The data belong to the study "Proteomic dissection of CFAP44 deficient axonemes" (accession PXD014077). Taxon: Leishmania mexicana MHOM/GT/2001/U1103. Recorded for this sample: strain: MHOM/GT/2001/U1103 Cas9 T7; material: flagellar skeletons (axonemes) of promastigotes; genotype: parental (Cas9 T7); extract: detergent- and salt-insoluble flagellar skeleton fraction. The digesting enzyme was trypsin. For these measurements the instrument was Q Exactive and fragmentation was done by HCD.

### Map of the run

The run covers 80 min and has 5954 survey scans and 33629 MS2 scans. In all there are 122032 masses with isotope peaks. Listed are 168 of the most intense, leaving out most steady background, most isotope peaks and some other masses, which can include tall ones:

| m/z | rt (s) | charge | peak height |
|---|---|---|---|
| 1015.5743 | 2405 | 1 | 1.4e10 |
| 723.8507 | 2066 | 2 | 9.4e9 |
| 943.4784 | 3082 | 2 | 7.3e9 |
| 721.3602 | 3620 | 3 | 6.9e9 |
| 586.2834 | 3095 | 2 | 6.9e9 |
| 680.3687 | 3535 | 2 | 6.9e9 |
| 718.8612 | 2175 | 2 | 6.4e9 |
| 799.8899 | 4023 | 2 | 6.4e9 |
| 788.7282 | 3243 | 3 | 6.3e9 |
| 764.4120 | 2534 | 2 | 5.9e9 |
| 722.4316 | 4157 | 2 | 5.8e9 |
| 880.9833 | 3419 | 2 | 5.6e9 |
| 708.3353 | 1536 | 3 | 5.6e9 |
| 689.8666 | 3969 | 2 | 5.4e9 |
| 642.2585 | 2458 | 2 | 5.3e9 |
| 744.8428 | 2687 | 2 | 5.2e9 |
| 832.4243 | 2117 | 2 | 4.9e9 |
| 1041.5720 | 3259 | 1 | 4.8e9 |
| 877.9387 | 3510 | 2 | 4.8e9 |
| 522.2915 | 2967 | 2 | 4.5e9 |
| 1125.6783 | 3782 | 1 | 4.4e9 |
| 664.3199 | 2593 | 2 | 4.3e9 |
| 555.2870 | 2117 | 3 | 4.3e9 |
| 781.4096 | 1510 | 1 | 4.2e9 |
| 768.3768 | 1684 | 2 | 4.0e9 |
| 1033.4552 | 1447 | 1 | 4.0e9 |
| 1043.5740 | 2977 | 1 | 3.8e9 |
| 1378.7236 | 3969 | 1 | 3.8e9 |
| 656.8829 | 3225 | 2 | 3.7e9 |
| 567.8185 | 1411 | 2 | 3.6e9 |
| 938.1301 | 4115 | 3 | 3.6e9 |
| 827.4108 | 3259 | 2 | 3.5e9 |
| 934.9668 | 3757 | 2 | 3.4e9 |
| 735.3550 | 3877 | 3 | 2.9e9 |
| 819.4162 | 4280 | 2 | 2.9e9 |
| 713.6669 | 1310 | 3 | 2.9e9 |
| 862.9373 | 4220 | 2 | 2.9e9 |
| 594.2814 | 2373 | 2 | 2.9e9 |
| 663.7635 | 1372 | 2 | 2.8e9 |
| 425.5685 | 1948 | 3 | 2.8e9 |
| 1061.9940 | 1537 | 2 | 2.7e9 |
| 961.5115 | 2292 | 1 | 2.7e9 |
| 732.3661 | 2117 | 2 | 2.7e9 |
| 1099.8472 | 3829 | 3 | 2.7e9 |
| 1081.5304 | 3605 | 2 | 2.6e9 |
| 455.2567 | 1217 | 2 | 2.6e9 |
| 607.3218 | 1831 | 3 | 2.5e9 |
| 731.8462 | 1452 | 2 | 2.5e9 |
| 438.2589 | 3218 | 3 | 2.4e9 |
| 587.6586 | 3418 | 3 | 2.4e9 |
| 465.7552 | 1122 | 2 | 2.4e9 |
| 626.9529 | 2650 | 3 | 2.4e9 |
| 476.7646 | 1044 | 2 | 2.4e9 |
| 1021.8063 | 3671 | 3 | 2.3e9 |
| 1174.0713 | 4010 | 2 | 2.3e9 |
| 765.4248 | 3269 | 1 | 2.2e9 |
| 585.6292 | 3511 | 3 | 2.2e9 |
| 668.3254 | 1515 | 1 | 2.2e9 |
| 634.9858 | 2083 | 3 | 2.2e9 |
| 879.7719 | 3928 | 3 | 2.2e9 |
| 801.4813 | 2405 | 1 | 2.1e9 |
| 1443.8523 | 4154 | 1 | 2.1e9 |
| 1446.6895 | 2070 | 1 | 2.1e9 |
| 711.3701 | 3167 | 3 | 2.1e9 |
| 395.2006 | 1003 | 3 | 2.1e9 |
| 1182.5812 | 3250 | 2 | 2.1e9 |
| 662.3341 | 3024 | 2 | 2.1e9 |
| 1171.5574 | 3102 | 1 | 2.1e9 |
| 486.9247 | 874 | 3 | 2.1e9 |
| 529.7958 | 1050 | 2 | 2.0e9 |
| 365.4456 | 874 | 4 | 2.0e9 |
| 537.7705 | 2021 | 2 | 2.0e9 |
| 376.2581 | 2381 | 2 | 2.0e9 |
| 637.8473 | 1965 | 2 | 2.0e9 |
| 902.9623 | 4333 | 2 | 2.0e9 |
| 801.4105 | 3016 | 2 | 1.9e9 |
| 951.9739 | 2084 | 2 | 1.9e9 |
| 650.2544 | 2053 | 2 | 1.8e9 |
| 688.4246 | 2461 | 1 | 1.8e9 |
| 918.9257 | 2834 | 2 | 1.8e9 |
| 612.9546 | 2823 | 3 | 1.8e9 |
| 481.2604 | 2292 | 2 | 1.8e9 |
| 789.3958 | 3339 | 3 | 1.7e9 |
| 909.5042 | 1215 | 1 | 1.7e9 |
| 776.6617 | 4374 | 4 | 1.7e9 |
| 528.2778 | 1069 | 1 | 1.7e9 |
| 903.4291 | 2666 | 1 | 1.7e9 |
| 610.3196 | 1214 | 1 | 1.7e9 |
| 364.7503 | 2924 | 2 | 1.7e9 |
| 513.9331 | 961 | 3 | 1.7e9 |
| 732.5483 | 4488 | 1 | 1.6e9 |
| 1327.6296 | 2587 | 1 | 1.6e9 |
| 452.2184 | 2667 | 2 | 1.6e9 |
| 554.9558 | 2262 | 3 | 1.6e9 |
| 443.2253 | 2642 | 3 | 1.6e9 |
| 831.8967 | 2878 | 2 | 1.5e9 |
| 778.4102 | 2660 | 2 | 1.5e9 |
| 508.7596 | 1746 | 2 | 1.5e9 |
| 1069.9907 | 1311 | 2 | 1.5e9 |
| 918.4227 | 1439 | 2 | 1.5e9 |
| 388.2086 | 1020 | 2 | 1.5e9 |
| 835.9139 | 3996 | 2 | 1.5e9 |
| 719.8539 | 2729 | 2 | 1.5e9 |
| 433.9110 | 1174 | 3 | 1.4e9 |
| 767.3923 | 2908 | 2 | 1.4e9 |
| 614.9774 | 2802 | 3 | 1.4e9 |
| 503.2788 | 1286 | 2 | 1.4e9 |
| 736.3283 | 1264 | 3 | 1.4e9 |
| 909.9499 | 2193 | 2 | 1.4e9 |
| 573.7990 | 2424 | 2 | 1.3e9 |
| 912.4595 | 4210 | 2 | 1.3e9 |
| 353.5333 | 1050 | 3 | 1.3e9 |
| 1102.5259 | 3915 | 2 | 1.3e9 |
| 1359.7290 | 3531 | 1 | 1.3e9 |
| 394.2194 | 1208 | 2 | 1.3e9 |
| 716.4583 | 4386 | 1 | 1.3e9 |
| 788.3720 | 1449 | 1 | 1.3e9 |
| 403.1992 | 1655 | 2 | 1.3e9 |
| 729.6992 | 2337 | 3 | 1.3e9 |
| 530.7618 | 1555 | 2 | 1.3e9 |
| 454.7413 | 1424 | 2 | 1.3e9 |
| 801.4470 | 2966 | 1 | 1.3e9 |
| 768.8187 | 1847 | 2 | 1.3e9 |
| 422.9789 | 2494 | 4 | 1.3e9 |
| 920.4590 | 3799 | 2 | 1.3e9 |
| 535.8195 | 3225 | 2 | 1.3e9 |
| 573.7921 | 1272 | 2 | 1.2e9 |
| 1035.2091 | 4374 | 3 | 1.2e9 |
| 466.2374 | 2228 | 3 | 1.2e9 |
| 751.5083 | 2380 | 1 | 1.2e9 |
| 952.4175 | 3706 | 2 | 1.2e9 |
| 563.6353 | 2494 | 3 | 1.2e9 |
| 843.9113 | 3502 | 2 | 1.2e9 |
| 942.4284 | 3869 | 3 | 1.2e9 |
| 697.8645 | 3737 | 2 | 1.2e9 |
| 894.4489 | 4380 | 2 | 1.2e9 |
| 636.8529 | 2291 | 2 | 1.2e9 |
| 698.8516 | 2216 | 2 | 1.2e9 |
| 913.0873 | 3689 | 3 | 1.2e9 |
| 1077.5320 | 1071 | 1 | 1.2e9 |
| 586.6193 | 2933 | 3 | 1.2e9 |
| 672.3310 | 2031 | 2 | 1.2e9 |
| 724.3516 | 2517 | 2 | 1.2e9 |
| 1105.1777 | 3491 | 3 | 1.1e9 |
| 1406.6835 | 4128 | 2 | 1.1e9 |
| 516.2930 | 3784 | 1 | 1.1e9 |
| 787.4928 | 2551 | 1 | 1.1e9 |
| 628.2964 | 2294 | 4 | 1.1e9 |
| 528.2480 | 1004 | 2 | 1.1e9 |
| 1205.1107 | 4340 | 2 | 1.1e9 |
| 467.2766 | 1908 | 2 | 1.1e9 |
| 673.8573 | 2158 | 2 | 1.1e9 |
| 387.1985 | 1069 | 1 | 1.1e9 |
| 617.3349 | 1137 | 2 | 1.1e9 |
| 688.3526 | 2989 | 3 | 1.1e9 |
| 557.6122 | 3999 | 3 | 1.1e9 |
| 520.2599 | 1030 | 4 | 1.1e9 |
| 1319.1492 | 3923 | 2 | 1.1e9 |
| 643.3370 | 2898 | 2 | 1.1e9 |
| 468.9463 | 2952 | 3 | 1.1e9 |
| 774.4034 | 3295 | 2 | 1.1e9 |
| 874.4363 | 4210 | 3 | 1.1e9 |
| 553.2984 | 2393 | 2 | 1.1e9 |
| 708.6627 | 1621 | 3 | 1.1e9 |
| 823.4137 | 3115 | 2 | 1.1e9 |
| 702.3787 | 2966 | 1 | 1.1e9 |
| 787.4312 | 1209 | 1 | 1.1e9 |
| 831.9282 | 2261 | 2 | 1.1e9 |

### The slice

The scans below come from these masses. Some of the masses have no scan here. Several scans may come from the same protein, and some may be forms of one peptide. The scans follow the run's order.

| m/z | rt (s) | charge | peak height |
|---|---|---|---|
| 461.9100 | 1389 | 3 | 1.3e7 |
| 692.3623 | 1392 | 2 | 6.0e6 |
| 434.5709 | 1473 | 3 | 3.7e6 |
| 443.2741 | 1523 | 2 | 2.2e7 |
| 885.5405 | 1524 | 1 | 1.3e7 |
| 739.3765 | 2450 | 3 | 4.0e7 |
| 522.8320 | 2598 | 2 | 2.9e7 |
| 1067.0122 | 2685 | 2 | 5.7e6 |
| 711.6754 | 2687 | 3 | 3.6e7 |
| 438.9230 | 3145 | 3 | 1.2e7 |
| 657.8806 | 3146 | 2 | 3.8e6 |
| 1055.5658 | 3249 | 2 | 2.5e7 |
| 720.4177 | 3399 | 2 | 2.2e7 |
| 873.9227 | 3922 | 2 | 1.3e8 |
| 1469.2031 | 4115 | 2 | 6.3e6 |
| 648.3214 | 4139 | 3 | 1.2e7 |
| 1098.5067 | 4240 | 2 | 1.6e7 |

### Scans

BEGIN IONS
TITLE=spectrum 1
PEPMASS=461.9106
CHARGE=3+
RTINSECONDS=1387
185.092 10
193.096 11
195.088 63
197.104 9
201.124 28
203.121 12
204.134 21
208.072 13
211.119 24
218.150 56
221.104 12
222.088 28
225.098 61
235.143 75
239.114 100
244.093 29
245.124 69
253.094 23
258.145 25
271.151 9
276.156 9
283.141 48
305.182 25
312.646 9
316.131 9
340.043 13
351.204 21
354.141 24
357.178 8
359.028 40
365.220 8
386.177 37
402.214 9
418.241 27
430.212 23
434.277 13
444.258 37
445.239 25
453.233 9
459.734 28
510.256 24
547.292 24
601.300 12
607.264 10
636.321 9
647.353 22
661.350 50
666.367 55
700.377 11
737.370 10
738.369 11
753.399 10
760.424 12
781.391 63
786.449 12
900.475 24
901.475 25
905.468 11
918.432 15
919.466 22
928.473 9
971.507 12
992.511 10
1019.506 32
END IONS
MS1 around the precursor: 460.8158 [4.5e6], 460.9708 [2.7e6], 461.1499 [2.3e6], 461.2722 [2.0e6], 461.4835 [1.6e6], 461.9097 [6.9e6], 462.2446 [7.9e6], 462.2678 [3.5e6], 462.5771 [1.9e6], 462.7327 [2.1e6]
Candidates:
  THDNRIPANFAK - 0.99
Matched peaks:
ion	m/z
y2-NH3+	201.124
a2+	211.119
y2+	218.150
b2-H2O+	221.104
b2+	239.114
int PAN	283.141
b5++	312.646
b3+	354.141
y3+	365.220
int DNR	386.177
int PANF	430.212
b8++	453.233
b9++	510.256
b5-NH3+	607.264
y6+	647.353
b6+	737.370
b8+	905.468
b9+	1019.506

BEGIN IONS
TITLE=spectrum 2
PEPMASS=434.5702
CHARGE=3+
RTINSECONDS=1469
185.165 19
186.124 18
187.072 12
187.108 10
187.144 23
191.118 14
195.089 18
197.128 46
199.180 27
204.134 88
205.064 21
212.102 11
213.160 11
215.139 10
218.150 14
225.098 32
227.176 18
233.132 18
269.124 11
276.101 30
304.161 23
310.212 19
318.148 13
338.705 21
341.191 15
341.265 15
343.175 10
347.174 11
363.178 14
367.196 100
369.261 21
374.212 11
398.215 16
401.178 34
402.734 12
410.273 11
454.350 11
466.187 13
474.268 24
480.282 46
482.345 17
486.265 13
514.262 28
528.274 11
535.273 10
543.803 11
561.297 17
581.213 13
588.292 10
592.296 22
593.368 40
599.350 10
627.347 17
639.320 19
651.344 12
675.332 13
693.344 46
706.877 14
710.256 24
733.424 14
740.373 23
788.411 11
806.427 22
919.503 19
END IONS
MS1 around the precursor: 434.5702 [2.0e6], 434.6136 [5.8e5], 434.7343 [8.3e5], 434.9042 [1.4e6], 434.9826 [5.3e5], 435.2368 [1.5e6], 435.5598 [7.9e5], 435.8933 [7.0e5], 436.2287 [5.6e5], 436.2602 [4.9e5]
Candidates:
  DAPVLLTGHGHGK - 0.99
Matched peaks:
ion	m/z
y2-H2O+	186.124
b2+	187.072
y2-NH3+	187.108
y2+	204.134
int PVL	310.212
y3+	341.191
y7++	347.174
y4+	398.215
y5+	535.273
y6+	592.296
y7-H2O+	675.332
y7+	693.344
y8-H2O+	788.411
y8+	806.427
y9+	919.503

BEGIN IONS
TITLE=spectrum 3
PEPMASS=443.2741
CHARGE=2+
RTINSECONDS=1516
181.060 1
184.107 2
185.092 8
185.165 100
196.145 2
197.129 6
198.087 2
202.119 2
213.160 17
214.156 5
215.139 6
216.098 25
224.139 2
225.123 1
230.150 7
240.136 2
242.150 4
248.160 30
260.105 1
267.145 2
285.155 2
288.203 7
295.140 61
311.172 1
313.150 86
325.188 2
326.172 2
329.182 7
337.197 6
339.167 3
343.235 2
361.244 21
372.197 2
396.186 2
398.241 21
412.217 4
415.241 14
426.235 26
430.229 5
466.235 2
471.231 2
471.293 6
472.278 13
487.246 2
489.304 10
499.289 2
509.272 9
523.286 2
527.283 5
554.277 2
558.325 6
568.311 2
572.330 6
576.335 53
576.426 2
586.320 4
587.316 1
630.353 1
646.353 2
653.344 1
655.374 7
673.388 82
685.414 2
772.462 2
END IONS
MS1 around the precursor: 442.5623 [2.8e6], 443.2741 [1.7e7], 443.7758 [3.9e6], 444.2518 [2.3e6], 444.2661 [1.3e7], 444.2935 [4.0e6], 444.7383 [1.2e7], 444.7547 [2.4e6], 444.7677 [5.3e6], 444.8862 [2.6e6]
Candidates:
  IVPSQITK - 0.99
Matched peaks:
ion	m/z
int PS	185.092
a2+	185.165
int VP	197.129
int SQ-H2O	198.087
b2+	213.160
int QI-CO	214.156
int IT	215.139
int SQ	216.098
y2-H2O+	230.150
int QI	242.150
y2+	248.160
int PSQ-H2O	295.140
int SQI-H2O	311.172
int PSQ	313.150
int SQI	329.182
y6++	337.197
y3-H2O+	343.235
y3+	361.244
int VPSQ	412.217
int PSQI	426.235
int SQIT	430.229
y4-H2O+	471.293
y4-NH3+	472.278
y4+	489.304
int PSQIT	527.283
y5-H2O+	558.325
y5+	576.335
y6-H2O+	655.374
y6+	673.388
y7+	772.462

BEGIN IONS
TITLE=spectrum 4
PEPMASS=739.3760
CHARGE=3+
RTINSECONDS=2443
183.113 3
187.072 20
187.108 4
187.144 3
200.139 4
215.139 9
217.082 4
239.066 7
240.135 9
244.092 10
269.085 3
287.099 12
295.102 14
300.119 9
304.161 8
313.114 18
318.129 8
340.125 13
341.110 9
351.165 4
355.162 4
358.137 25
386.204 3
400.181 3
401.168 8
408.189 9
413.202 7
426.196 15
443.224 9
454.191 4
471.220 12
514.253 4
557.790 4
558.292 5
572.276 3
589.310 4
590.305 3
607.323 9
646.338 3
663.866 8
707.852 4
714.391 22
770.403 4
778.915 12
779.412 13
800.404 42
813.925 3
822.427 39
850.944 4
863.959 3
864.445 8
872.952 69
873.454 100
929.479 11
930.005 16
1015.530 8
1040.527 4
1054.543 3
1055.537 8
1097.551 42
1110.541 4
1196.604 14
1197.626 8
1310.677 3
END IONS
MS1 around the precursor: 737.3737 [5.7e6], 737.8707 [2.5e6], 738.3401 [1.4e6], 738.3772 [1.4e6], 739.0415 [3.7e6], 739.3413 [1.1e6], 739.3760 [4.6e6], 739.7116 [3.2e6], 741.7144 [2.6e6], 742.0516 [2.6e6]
Candidates:
  ADGNITSETLVGTRPGGPPGYR picked at isotope +1 - 0.99
Matched peaks:
ion	m/z
b2+	187.072
int IT-CO	187.144
int IT	215.139
int SE	217.082
b3+	244.092
int DGN	287.099
int TSE-H2O	300.119
int TSE	318.129
b4-H2O+	340.125
b4-NH3+	341.110
b4+	358.137
int GNIT	386.204
int DGNI	400.181
a5+	443.224
b5-NH3+	454.191
b5+	471.220
y11++	557.790
y11++ isotope	558.292
y5+	589.310
y12++	607.323
y6+	646.338
y13++	663.866
y14++	714.391
y15-NH3++	770.403
y15++	778.915
y15++ isotope	779.412
y8+	800.404
y16-NH3++	813.925
y16++	822.427
y17-H2O++	863.959
y17-NH3++	864.445
y17++	872.952
y17++ isotope	873.454
y10-NH3+	1040.527
y11-NH3+	1097.551
y12-NH3+	1196.604

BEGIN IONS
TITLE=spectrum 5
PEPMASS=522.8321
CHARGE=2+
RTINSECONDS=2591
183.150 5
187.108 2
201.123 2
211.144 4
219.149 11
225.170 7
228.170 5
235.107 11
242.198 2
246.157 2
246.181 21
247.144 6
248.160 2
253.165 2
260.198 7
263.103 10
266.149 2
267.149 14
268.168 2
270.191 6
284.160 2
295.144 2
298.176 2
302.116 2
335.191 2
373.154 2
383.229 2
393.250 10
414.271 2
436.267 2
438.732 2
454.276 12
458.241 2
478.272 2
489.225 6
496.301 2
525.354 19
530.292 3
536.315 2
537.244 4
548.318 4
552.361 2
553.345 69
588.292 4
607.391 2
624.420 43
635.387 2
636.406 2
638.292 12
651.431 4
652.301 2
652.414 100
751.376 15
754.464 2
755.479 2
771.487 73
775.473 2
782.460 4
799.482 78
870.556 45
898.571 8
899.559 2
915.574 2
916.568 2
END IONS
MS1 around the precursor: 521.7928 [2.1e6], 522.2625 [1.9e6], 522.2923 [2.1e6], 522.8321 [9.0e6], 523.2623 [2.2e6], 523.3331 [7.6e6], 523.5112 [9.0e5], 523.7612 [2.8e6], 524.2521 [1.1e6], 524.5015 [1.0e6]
Candidates:
  RIPSVVFVK - 0.99
Matched peaks:
ion	m/z
int IP-CO	183.150
int SV	187.108
int IP	211.144
int VF-CO	219.149
y2-H2O+	228.170
a2+	242.198
y2+	246.181
int VF	247.144
b2-NH3+	253.165
int PSV-H2O	266.149
b5-H2O++	268.168
b2+	270.191
int PSV	284.160
int IPS	298.176
int PSVV	383.229
y3+	393.250
b4-H2O+	436.267
b4+	454.276
a5+	525.354
b5-NH3+	536.315
b5+	553.345
a6+	624.420
b6-NH3+	635.387
b6+	652.414
a7+	771.487
y7+	775.473
b7-NH3+	782.460
b7+	799.482

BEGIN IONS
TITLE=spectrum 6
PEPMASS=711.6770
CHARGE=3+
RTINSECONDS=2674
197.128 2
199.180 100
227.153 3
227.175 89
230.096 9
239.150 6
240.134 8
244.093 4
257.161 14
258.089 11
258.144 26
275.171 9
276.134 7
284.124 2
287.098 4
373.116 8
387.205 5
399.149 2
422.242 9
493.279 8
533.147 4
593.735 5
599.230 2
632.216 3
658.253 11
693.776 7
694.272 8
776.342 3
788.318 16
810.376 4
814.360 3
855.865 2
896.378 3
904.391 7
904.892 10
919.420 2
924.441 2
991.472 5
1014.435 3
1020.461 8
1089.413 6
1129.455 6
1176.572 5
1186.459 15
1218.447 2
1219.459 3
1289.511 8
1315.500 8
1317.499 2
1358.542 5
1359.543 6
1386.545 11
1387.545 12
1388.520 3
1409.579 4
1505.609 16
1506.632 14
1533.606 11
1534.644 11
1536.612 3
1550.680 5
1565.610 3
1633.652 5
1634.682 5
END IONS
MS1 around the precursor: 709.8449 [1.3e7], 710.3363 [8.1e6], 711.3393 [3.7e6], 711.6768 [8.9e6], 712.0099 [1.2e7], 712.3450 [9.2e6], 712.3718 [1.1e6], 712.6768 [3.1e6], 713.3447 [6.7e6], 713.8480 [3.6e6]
Candidates:
  LLVPC[Carbamidomethyl]DC[Carbamidomethyl]VRPGEDEAFQK - 0.99
Matched peaks:
ion	m/z
int VP	197.128
a2+	199.180
b2+	227.175
int PC[Carbamidomethyl]-CO	230.096
y2-H2O+	257.161
int PC[Carbamidomethyl]	258.089
y2-NH3+	258.144
y2+	275.171
int FQ	276.134
int PGE	284.124
int PC[Carbamidomethyl]D	373.116
int PGED	399.149
y3+	422.242
y4+	493.279
int PC[Carbamidomethyl]DC[Carbamidomethyl]	533.147
int PGEDEA	599.230
int PC[Carbamidomethyl]DC[Carbamidomethyl]V	632.216
int PC[Carbamidomethyl]DC[Carbamidomethyl]VR	788.318
y14++	855.865
y15++	904.391
y15++ isotope	904.892
y9+	1020.461
y10+	1176.572
y13+	1550.680

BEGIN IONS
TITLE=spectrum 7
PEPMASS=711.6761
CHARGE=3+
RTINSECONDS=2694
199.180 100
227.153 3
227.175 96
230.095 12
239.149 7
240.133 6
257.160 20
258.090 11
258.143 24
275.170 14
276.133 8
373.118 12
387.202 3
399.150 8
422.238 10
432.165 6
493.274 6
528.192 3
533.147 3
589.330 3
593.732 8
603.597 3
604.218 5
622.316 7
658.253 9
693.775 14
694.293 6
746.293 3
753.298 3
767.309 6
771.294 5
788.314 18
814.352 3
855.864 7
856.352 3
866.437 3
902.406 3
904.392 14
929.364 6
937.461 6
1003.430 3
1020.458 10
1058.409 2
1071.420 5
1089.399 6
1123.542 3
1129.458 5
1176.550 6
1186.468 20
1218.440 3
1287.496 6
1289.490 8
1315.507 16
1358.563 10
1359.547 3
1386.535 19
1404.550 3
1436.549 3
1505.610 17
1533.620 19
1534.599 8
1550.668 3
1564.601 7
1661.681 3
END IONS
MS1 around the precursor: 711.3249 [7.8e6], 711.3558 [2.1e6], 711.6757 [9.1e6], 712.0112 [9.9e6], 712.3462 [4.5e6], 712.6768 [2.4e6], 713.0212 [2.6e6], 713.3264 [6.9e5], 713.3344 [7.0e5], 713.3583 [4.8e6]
The same precursor as scan 6 and at about the same time. Shared peaks include that scan's y2+, y3+, y4+, y9+, y10+, y13+, y14++ and y15++.
Candidates:
  LLVPC[Carbamidomethyl]DC[Carbamidomethyl]VRPGEDEAFQK - 0.99
Matched peaks:
ion	m/z
a2+	199.180
b2+	227.175
int PC[Carbamidomethyl]-CO	230.095
y2-H2O+	257.160
int PC[Carbamidomethyl]	258.090
y2-NH3+	258.143
y2+	275.170
int FQ	276.133
int PC[Carbamidomethyl]D	373.118
int PGED	399.150
y3+	422.238
y4+	493.274
int PGEDE	528.192
int PC[Carbamidomethyl]DC[Carbamidomethyl]	533.147
y5+	622.316
int PC[Carbamidomethyl]DC[Carbamidomethyl]VR	788.314
y14++	855.864
y15++	904.392
y9-NH3+	1003.430
y9+	1020.458
y10+	1176.550
y13+	1550.668

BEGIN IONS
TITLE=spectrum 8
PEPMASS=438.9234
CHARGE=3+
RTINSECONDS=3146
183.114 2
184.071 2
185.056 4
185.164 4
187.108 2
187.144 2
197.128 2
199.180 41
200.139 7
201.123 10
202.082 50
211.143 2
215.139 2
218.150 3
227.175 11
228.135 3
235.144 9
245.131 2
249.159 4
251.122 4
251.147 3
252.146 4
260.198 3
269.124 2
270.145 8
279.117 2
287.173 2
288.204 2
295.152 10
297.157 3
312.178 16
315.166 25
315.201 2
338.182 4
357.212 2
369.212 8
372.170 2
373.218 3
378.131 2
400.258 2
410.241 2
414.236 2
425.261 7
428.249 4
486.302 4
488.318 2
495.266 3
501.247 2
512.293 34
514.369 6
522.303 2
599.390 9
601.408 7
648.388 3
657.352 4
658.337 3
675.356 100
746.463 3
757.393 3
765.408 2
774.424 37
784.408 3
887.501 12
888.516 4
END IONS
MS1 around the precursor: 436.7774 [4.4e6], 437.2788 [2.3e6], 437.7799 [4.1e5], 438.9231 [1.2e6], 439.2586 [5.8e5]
Candidates:
  LLSNLVYSLHR - 0.99
Matched peaks:
ion	m/z
int LS-H2O	183.114
int SN-H2O	184.071
a2+	199.180
int NL-CO	200.139
int LS	201.123
int SN	202.082
b2+	227.175
int NL	228.135
y2-NH3+	295.152
int LSN-H2O	297.157
y2+	312.178
int LSN	315.166
y5++	338.182
a4+	400.258
b4-H2O+	410.241
int SNLV	414.236
y3+	425.261
b4+	428.249
y4-NH3+	495.266
int YSLH	501.247
y4+	512.293
y5-H2O+	657.352
y5+	675.356
y6-NH3+	757.393
y6+	774.424
y7+	887.501

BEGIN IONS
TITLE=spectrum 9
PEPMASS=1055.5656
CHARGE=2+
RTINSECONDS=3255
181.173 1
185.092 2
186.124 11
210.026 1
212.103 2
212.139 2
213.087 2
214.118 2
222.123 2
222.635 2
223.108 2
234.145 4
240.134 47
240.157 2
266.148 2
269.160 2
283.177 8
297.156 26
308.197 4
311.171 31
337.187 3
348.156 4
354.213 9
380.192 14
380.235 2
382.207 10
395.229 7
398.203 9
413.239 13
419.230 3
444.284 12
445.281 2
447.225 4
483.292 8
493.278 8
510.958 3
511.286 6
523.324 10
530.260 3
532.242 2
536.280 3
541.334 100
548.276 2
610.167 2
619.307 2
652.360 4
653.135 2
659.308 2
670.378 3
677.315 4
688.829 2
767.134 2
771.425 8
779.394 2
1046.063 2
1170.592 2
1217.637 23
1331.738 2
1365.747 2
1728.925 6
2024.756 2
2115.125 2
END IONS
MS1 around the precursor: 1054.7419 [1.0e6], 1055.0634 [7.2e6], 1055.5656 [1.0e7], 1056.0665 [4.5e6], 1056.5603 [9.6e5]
Candidates:
  AAPAAPAQTLPSYVTEPPLSK picked at isotope +1 - 0.95
Matched peaks:
ion	m/z
int PS	185.092
a3+	212.139
b3-H2O+	222.123
y2+	234.145
b3+	240.134
a4+	283.177
int PAQ	297.156
int PPL	308.197
b4+	311.171
int PAAP	337.187
int PSY	348.156
a5+	354.213
b5+	382.207
int PPLS	395.229
int PAQT	398.203
y4+	444.284
int PSYV	447.225
int PAQTL	511.286
y5-H2O+	523.324
int PAAPAQ	536.280
y5+	541.334
y6-H2O+	652.360
y6+	670.378
int PSYVTE	677.315
y7+	771.425
parent-H2O++	1046.063
y11+	1217.637

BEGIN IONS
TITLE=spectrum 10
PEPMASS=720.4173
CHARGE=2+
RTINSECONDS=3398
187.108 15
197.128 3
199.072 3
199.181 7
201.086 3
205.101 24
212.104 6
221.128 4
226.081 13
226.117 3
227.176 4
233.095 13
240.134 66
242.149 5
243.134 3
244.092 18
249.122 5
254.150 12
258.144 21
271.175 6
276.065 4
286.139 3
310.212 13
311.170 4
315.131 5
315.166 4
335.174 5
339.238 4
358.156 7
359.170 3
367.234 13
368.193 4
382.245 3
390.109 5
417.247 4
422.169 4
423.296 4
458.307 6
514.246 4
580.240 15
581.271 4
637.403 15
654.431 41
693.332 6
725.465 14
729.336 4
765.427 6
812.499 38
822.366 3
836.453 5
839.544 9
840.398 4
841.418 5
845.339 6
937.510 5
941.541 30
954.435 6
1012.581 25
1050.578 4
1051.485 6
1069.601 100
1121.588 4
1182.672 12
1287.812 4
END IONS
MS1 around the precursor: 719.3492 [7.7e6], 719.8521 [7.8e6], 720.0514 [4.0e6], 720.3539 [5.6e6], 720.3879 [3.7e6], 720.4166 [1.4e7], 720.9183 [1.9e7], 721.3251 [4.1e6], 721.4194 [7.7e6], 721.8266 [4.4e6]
Candidates:
  GSLIGAESAPVGLIR - 0.99
Matched peaks:
ion	m/z
int PV	197.128
int LI-CO	199.181
int AE	201.086
int LI	227.176
b3-H2O+	240.134
int IGA	242.149
int PVG	254.150
b3+	258.144
y2-NH3+	271.175
int PVGL	367.234
y4+	458.307
y6-NH3+	637.403
y6+	654.431
y7+	725.465
y8+	812.499
y9+	941.541
y10+	1012.581
y11+	1069.601
y12+	1182.672

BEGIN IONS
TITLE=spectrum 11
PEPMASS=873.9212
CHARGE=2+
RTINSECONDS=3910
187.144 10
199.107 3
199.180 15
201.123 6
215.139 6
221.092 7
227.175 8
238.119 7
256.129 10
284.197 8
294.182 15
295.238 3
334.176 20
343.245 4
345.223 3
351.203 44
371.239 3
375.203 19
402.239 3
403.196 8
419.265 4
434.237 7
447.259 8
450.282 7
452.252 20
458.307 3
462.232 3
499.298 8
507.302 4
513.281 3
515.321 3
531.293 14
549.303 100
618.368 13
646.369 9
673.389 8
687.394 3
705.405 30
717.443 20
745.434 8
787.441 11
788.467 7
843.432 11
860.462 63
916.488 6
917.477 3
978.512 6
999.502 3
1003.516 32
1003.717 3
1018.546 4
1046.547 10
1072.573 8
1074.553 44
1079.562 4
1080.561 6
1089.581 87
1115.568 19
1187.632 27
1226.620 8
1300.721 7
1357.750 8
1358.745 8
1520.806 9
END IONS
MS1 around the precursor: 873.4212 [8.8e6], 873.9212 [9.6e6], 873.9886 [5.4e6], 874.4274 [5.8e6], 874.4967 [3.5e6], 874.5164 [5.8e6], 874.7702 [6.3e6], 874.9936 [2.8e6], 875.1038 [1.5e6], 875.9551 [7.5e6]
Candidates:
  AMSTEFTSAFHTFLR picked at isotope +1 - 0.55
Matched peaks:
ion	m/z
y5+	673.389
y8+	978.512
y9+	1079.562
y9+ isotope	1080.561
y10+	1226.620

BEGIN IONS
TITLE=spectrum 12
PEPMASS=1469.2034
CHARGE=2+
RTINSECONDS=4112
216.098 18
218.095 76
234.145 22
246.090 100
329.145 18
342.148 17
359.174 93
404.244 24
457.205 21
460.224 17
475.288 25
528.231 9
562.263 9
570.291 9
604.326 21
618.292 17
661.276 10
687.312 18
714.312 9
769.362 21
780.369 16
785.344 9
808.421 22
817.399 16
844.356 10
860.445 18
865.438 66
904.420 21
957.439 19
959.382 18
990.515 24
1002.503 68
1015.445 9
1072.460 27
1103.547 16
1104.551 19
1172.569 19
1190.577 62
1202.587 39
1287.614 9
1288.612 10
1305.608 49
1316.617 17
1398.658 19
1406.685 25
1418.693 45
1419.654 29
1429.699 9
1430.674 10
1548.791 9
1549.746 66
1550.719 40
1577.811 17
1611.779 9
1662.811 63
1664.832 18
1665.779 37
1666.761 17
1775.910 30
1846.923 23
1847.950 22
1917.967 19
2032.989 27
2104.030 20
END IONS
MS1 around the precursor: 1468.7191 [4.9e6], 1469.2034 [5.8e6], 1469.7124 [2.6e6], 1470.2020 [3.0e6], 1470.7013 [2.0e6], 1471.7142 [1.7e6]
Candidates: none found

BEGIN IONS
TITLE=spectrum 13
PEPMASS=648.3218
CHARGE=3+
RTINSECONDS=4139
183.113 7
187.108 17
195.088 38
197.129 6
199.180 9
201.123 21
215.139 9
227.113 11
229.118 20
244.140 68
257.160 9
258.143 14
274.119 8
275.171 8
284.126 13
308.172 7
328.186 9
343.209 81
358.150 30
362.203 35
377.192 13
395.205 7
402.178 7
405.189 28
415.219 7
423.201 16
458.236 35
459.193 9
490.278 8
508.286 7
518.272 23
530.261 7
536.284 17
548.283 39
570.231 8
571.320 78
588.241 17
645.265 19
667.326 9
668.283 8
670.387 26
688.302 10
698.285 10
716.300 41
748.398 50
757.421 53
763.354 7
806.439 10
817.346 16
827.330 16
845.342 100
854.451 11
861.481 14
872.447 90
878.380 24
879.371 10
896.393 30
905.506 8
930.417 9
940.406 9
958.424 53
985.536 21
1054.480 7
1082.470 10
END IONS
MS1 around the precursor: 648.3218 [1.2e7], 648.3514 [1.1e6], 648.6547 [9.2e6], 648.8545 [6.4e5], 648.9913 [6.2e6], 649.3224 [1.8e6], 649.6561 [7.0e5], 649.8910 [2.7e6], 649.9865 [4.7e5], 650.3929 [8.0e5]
Candidates:
  EVGHLMNDWITVWSQK - 0.99
Matched peaks:
ion	m/z
a2+	201.123
b2+	229.118
y2-H2O+	257.160
a3+	258.143
y2+	275.171
int GHL	308.172
y3+	362.203
a4+	395.205
int WSQ	402.178
b4-H2O+	405.189
b4+	423.201
a5+	508.286
b5-H2O+	518.272
b5+	536.284
y4+	548.283
b6+	667.326
y6+	748.398
b7-H2O+	763.354
y7+	861.481
b8-H2O+	878.380
b8-NH3+	879.371
b8+	896.393
a9+	1054.480
b9+	1082.470

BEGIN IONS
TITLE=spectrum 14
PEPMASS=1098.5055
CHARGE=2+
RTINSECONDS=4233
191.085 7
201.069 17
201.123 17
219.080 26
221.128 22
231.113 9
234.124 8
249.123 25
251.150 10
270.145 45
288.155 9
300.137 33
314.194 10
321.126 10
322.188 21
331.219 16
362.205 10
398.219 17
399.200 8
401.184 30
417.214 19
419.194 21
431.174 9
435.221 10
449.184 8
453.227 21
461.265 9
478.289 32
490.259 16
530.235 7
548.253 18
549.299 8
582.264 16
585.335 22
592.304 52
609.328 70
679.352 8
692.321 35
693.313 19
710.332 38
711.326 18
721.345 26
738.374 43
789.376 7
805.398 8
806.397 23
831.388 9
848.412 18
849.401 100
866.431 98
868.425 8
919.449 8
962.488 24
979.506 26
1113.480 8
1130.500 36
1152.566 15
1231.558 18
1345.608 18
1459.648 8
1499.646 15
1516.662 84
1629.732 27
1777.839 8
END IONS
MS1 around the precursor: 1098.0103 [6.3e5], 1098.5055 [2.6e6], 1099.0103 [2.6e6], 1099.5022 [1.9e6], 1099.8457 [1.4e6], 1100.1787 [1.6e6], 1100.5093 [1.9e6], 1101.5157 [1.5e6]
Candidates: unassigned

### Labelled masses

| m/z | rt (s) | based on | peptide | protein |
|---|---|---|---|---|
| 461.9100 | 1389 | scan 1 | THDNRIPANFAK | CCR4-NOT transcription complex subunit 1 (E9AV48) |
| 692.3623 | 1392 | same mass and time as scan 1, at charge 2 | THDNRIPANFAK | CCR4-NOT transcription complex subunit 1 (E9AV48) |
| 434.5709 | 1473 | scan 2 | DAPVLLTGHGHGK | Guanine nucleotide-binding protein subunit beta-like protein (E9B0D5) |
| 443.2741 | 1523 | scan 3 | IVPSQITK | CCR4-NOT transcription complex subunit 1 (E9AV48) |
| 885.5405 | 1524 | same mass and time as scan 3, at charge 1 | IVPSQITK | CCR4-NOT transcription complex subunit 1 (E9AV48) |
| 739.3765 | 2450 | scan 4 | ADGNITSETLVGTRPGGPPGYR picked at isotope +1 | CCR4-NOT transcription complex subunit 1 (E9AV48) |
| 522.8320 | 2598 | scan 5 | RIPSVVFVK | CCR4-NOT transcription complex subunit 1 (E9AV48) |
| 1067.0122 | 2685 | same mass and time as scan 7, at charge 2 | LLVPC[Carbamidomethyl]DC[Carbamidomethyl]VRPGEDEAFQK | CCR4-NOT transcription complex subunit 1 (E9AV48) |
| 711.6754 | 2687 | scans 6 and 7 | LLVPC[Carbamidomethyl]DC[Carbamidomethyl]VRPGEDEAFQK | CCR4-NOT transcription complex subunit 1 (E9AV48) |
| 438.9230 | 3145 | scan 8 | LLSNLVYSLHR | CCR4-NOT transcription complex subunit 1 (E9AV48) |
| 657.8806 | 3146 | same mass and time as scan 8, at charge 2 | LLSNLVYSLHR | CCR4-NOT transcription complex subunit 1 (E9AV48) |
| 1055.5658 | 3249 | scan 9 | AAPAAPAQTLPSYVTEPPLSK picked at isotope +1 | CCR4-NOT transcription complex subunit 1 (E9AV48) |
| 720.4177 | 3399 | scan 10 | GSLIGAESAPVGLIR | Guanine nucleotide-binding protein subunit beta-like protein (E9B0D5) |
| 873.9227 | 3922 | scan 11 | AMSTEFTSAFHTFLR picked at isotope +1 (uncertain) | CCR4-NOT transcription complex subunit 1 (E9AV48), if the peptide is right |
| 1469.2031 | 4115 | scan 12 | unassigned | - |
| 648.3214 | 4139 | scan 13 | EVGHLMNDWITVWSQK | CCR4-NOT transcription complex subunit 1 (E9AV48) |
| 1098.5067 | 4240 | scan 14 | unassigned | - |

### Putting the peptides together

- Scans 1, 3, 4, 5, 6, 7, 8, 9 and 13: 8 peptides of CCR4-NOT transcription complex subunit 1 (LMXM_21_0800, E9AV48). These scans cover residues 1619-1681, 1689-1697, 1735-1756, 1845-1855 and 2083-2094 of its 2253 residues. Scan 11 may belong here too.
- Scans 2 and 10: 2 peptides of Guanine nucleotide-binding protein subunit beta-like protein (LMXM_29_0100, E9B0D5). These scans cover residues 1191-1205 and 1532-1544 of its 1565 residues.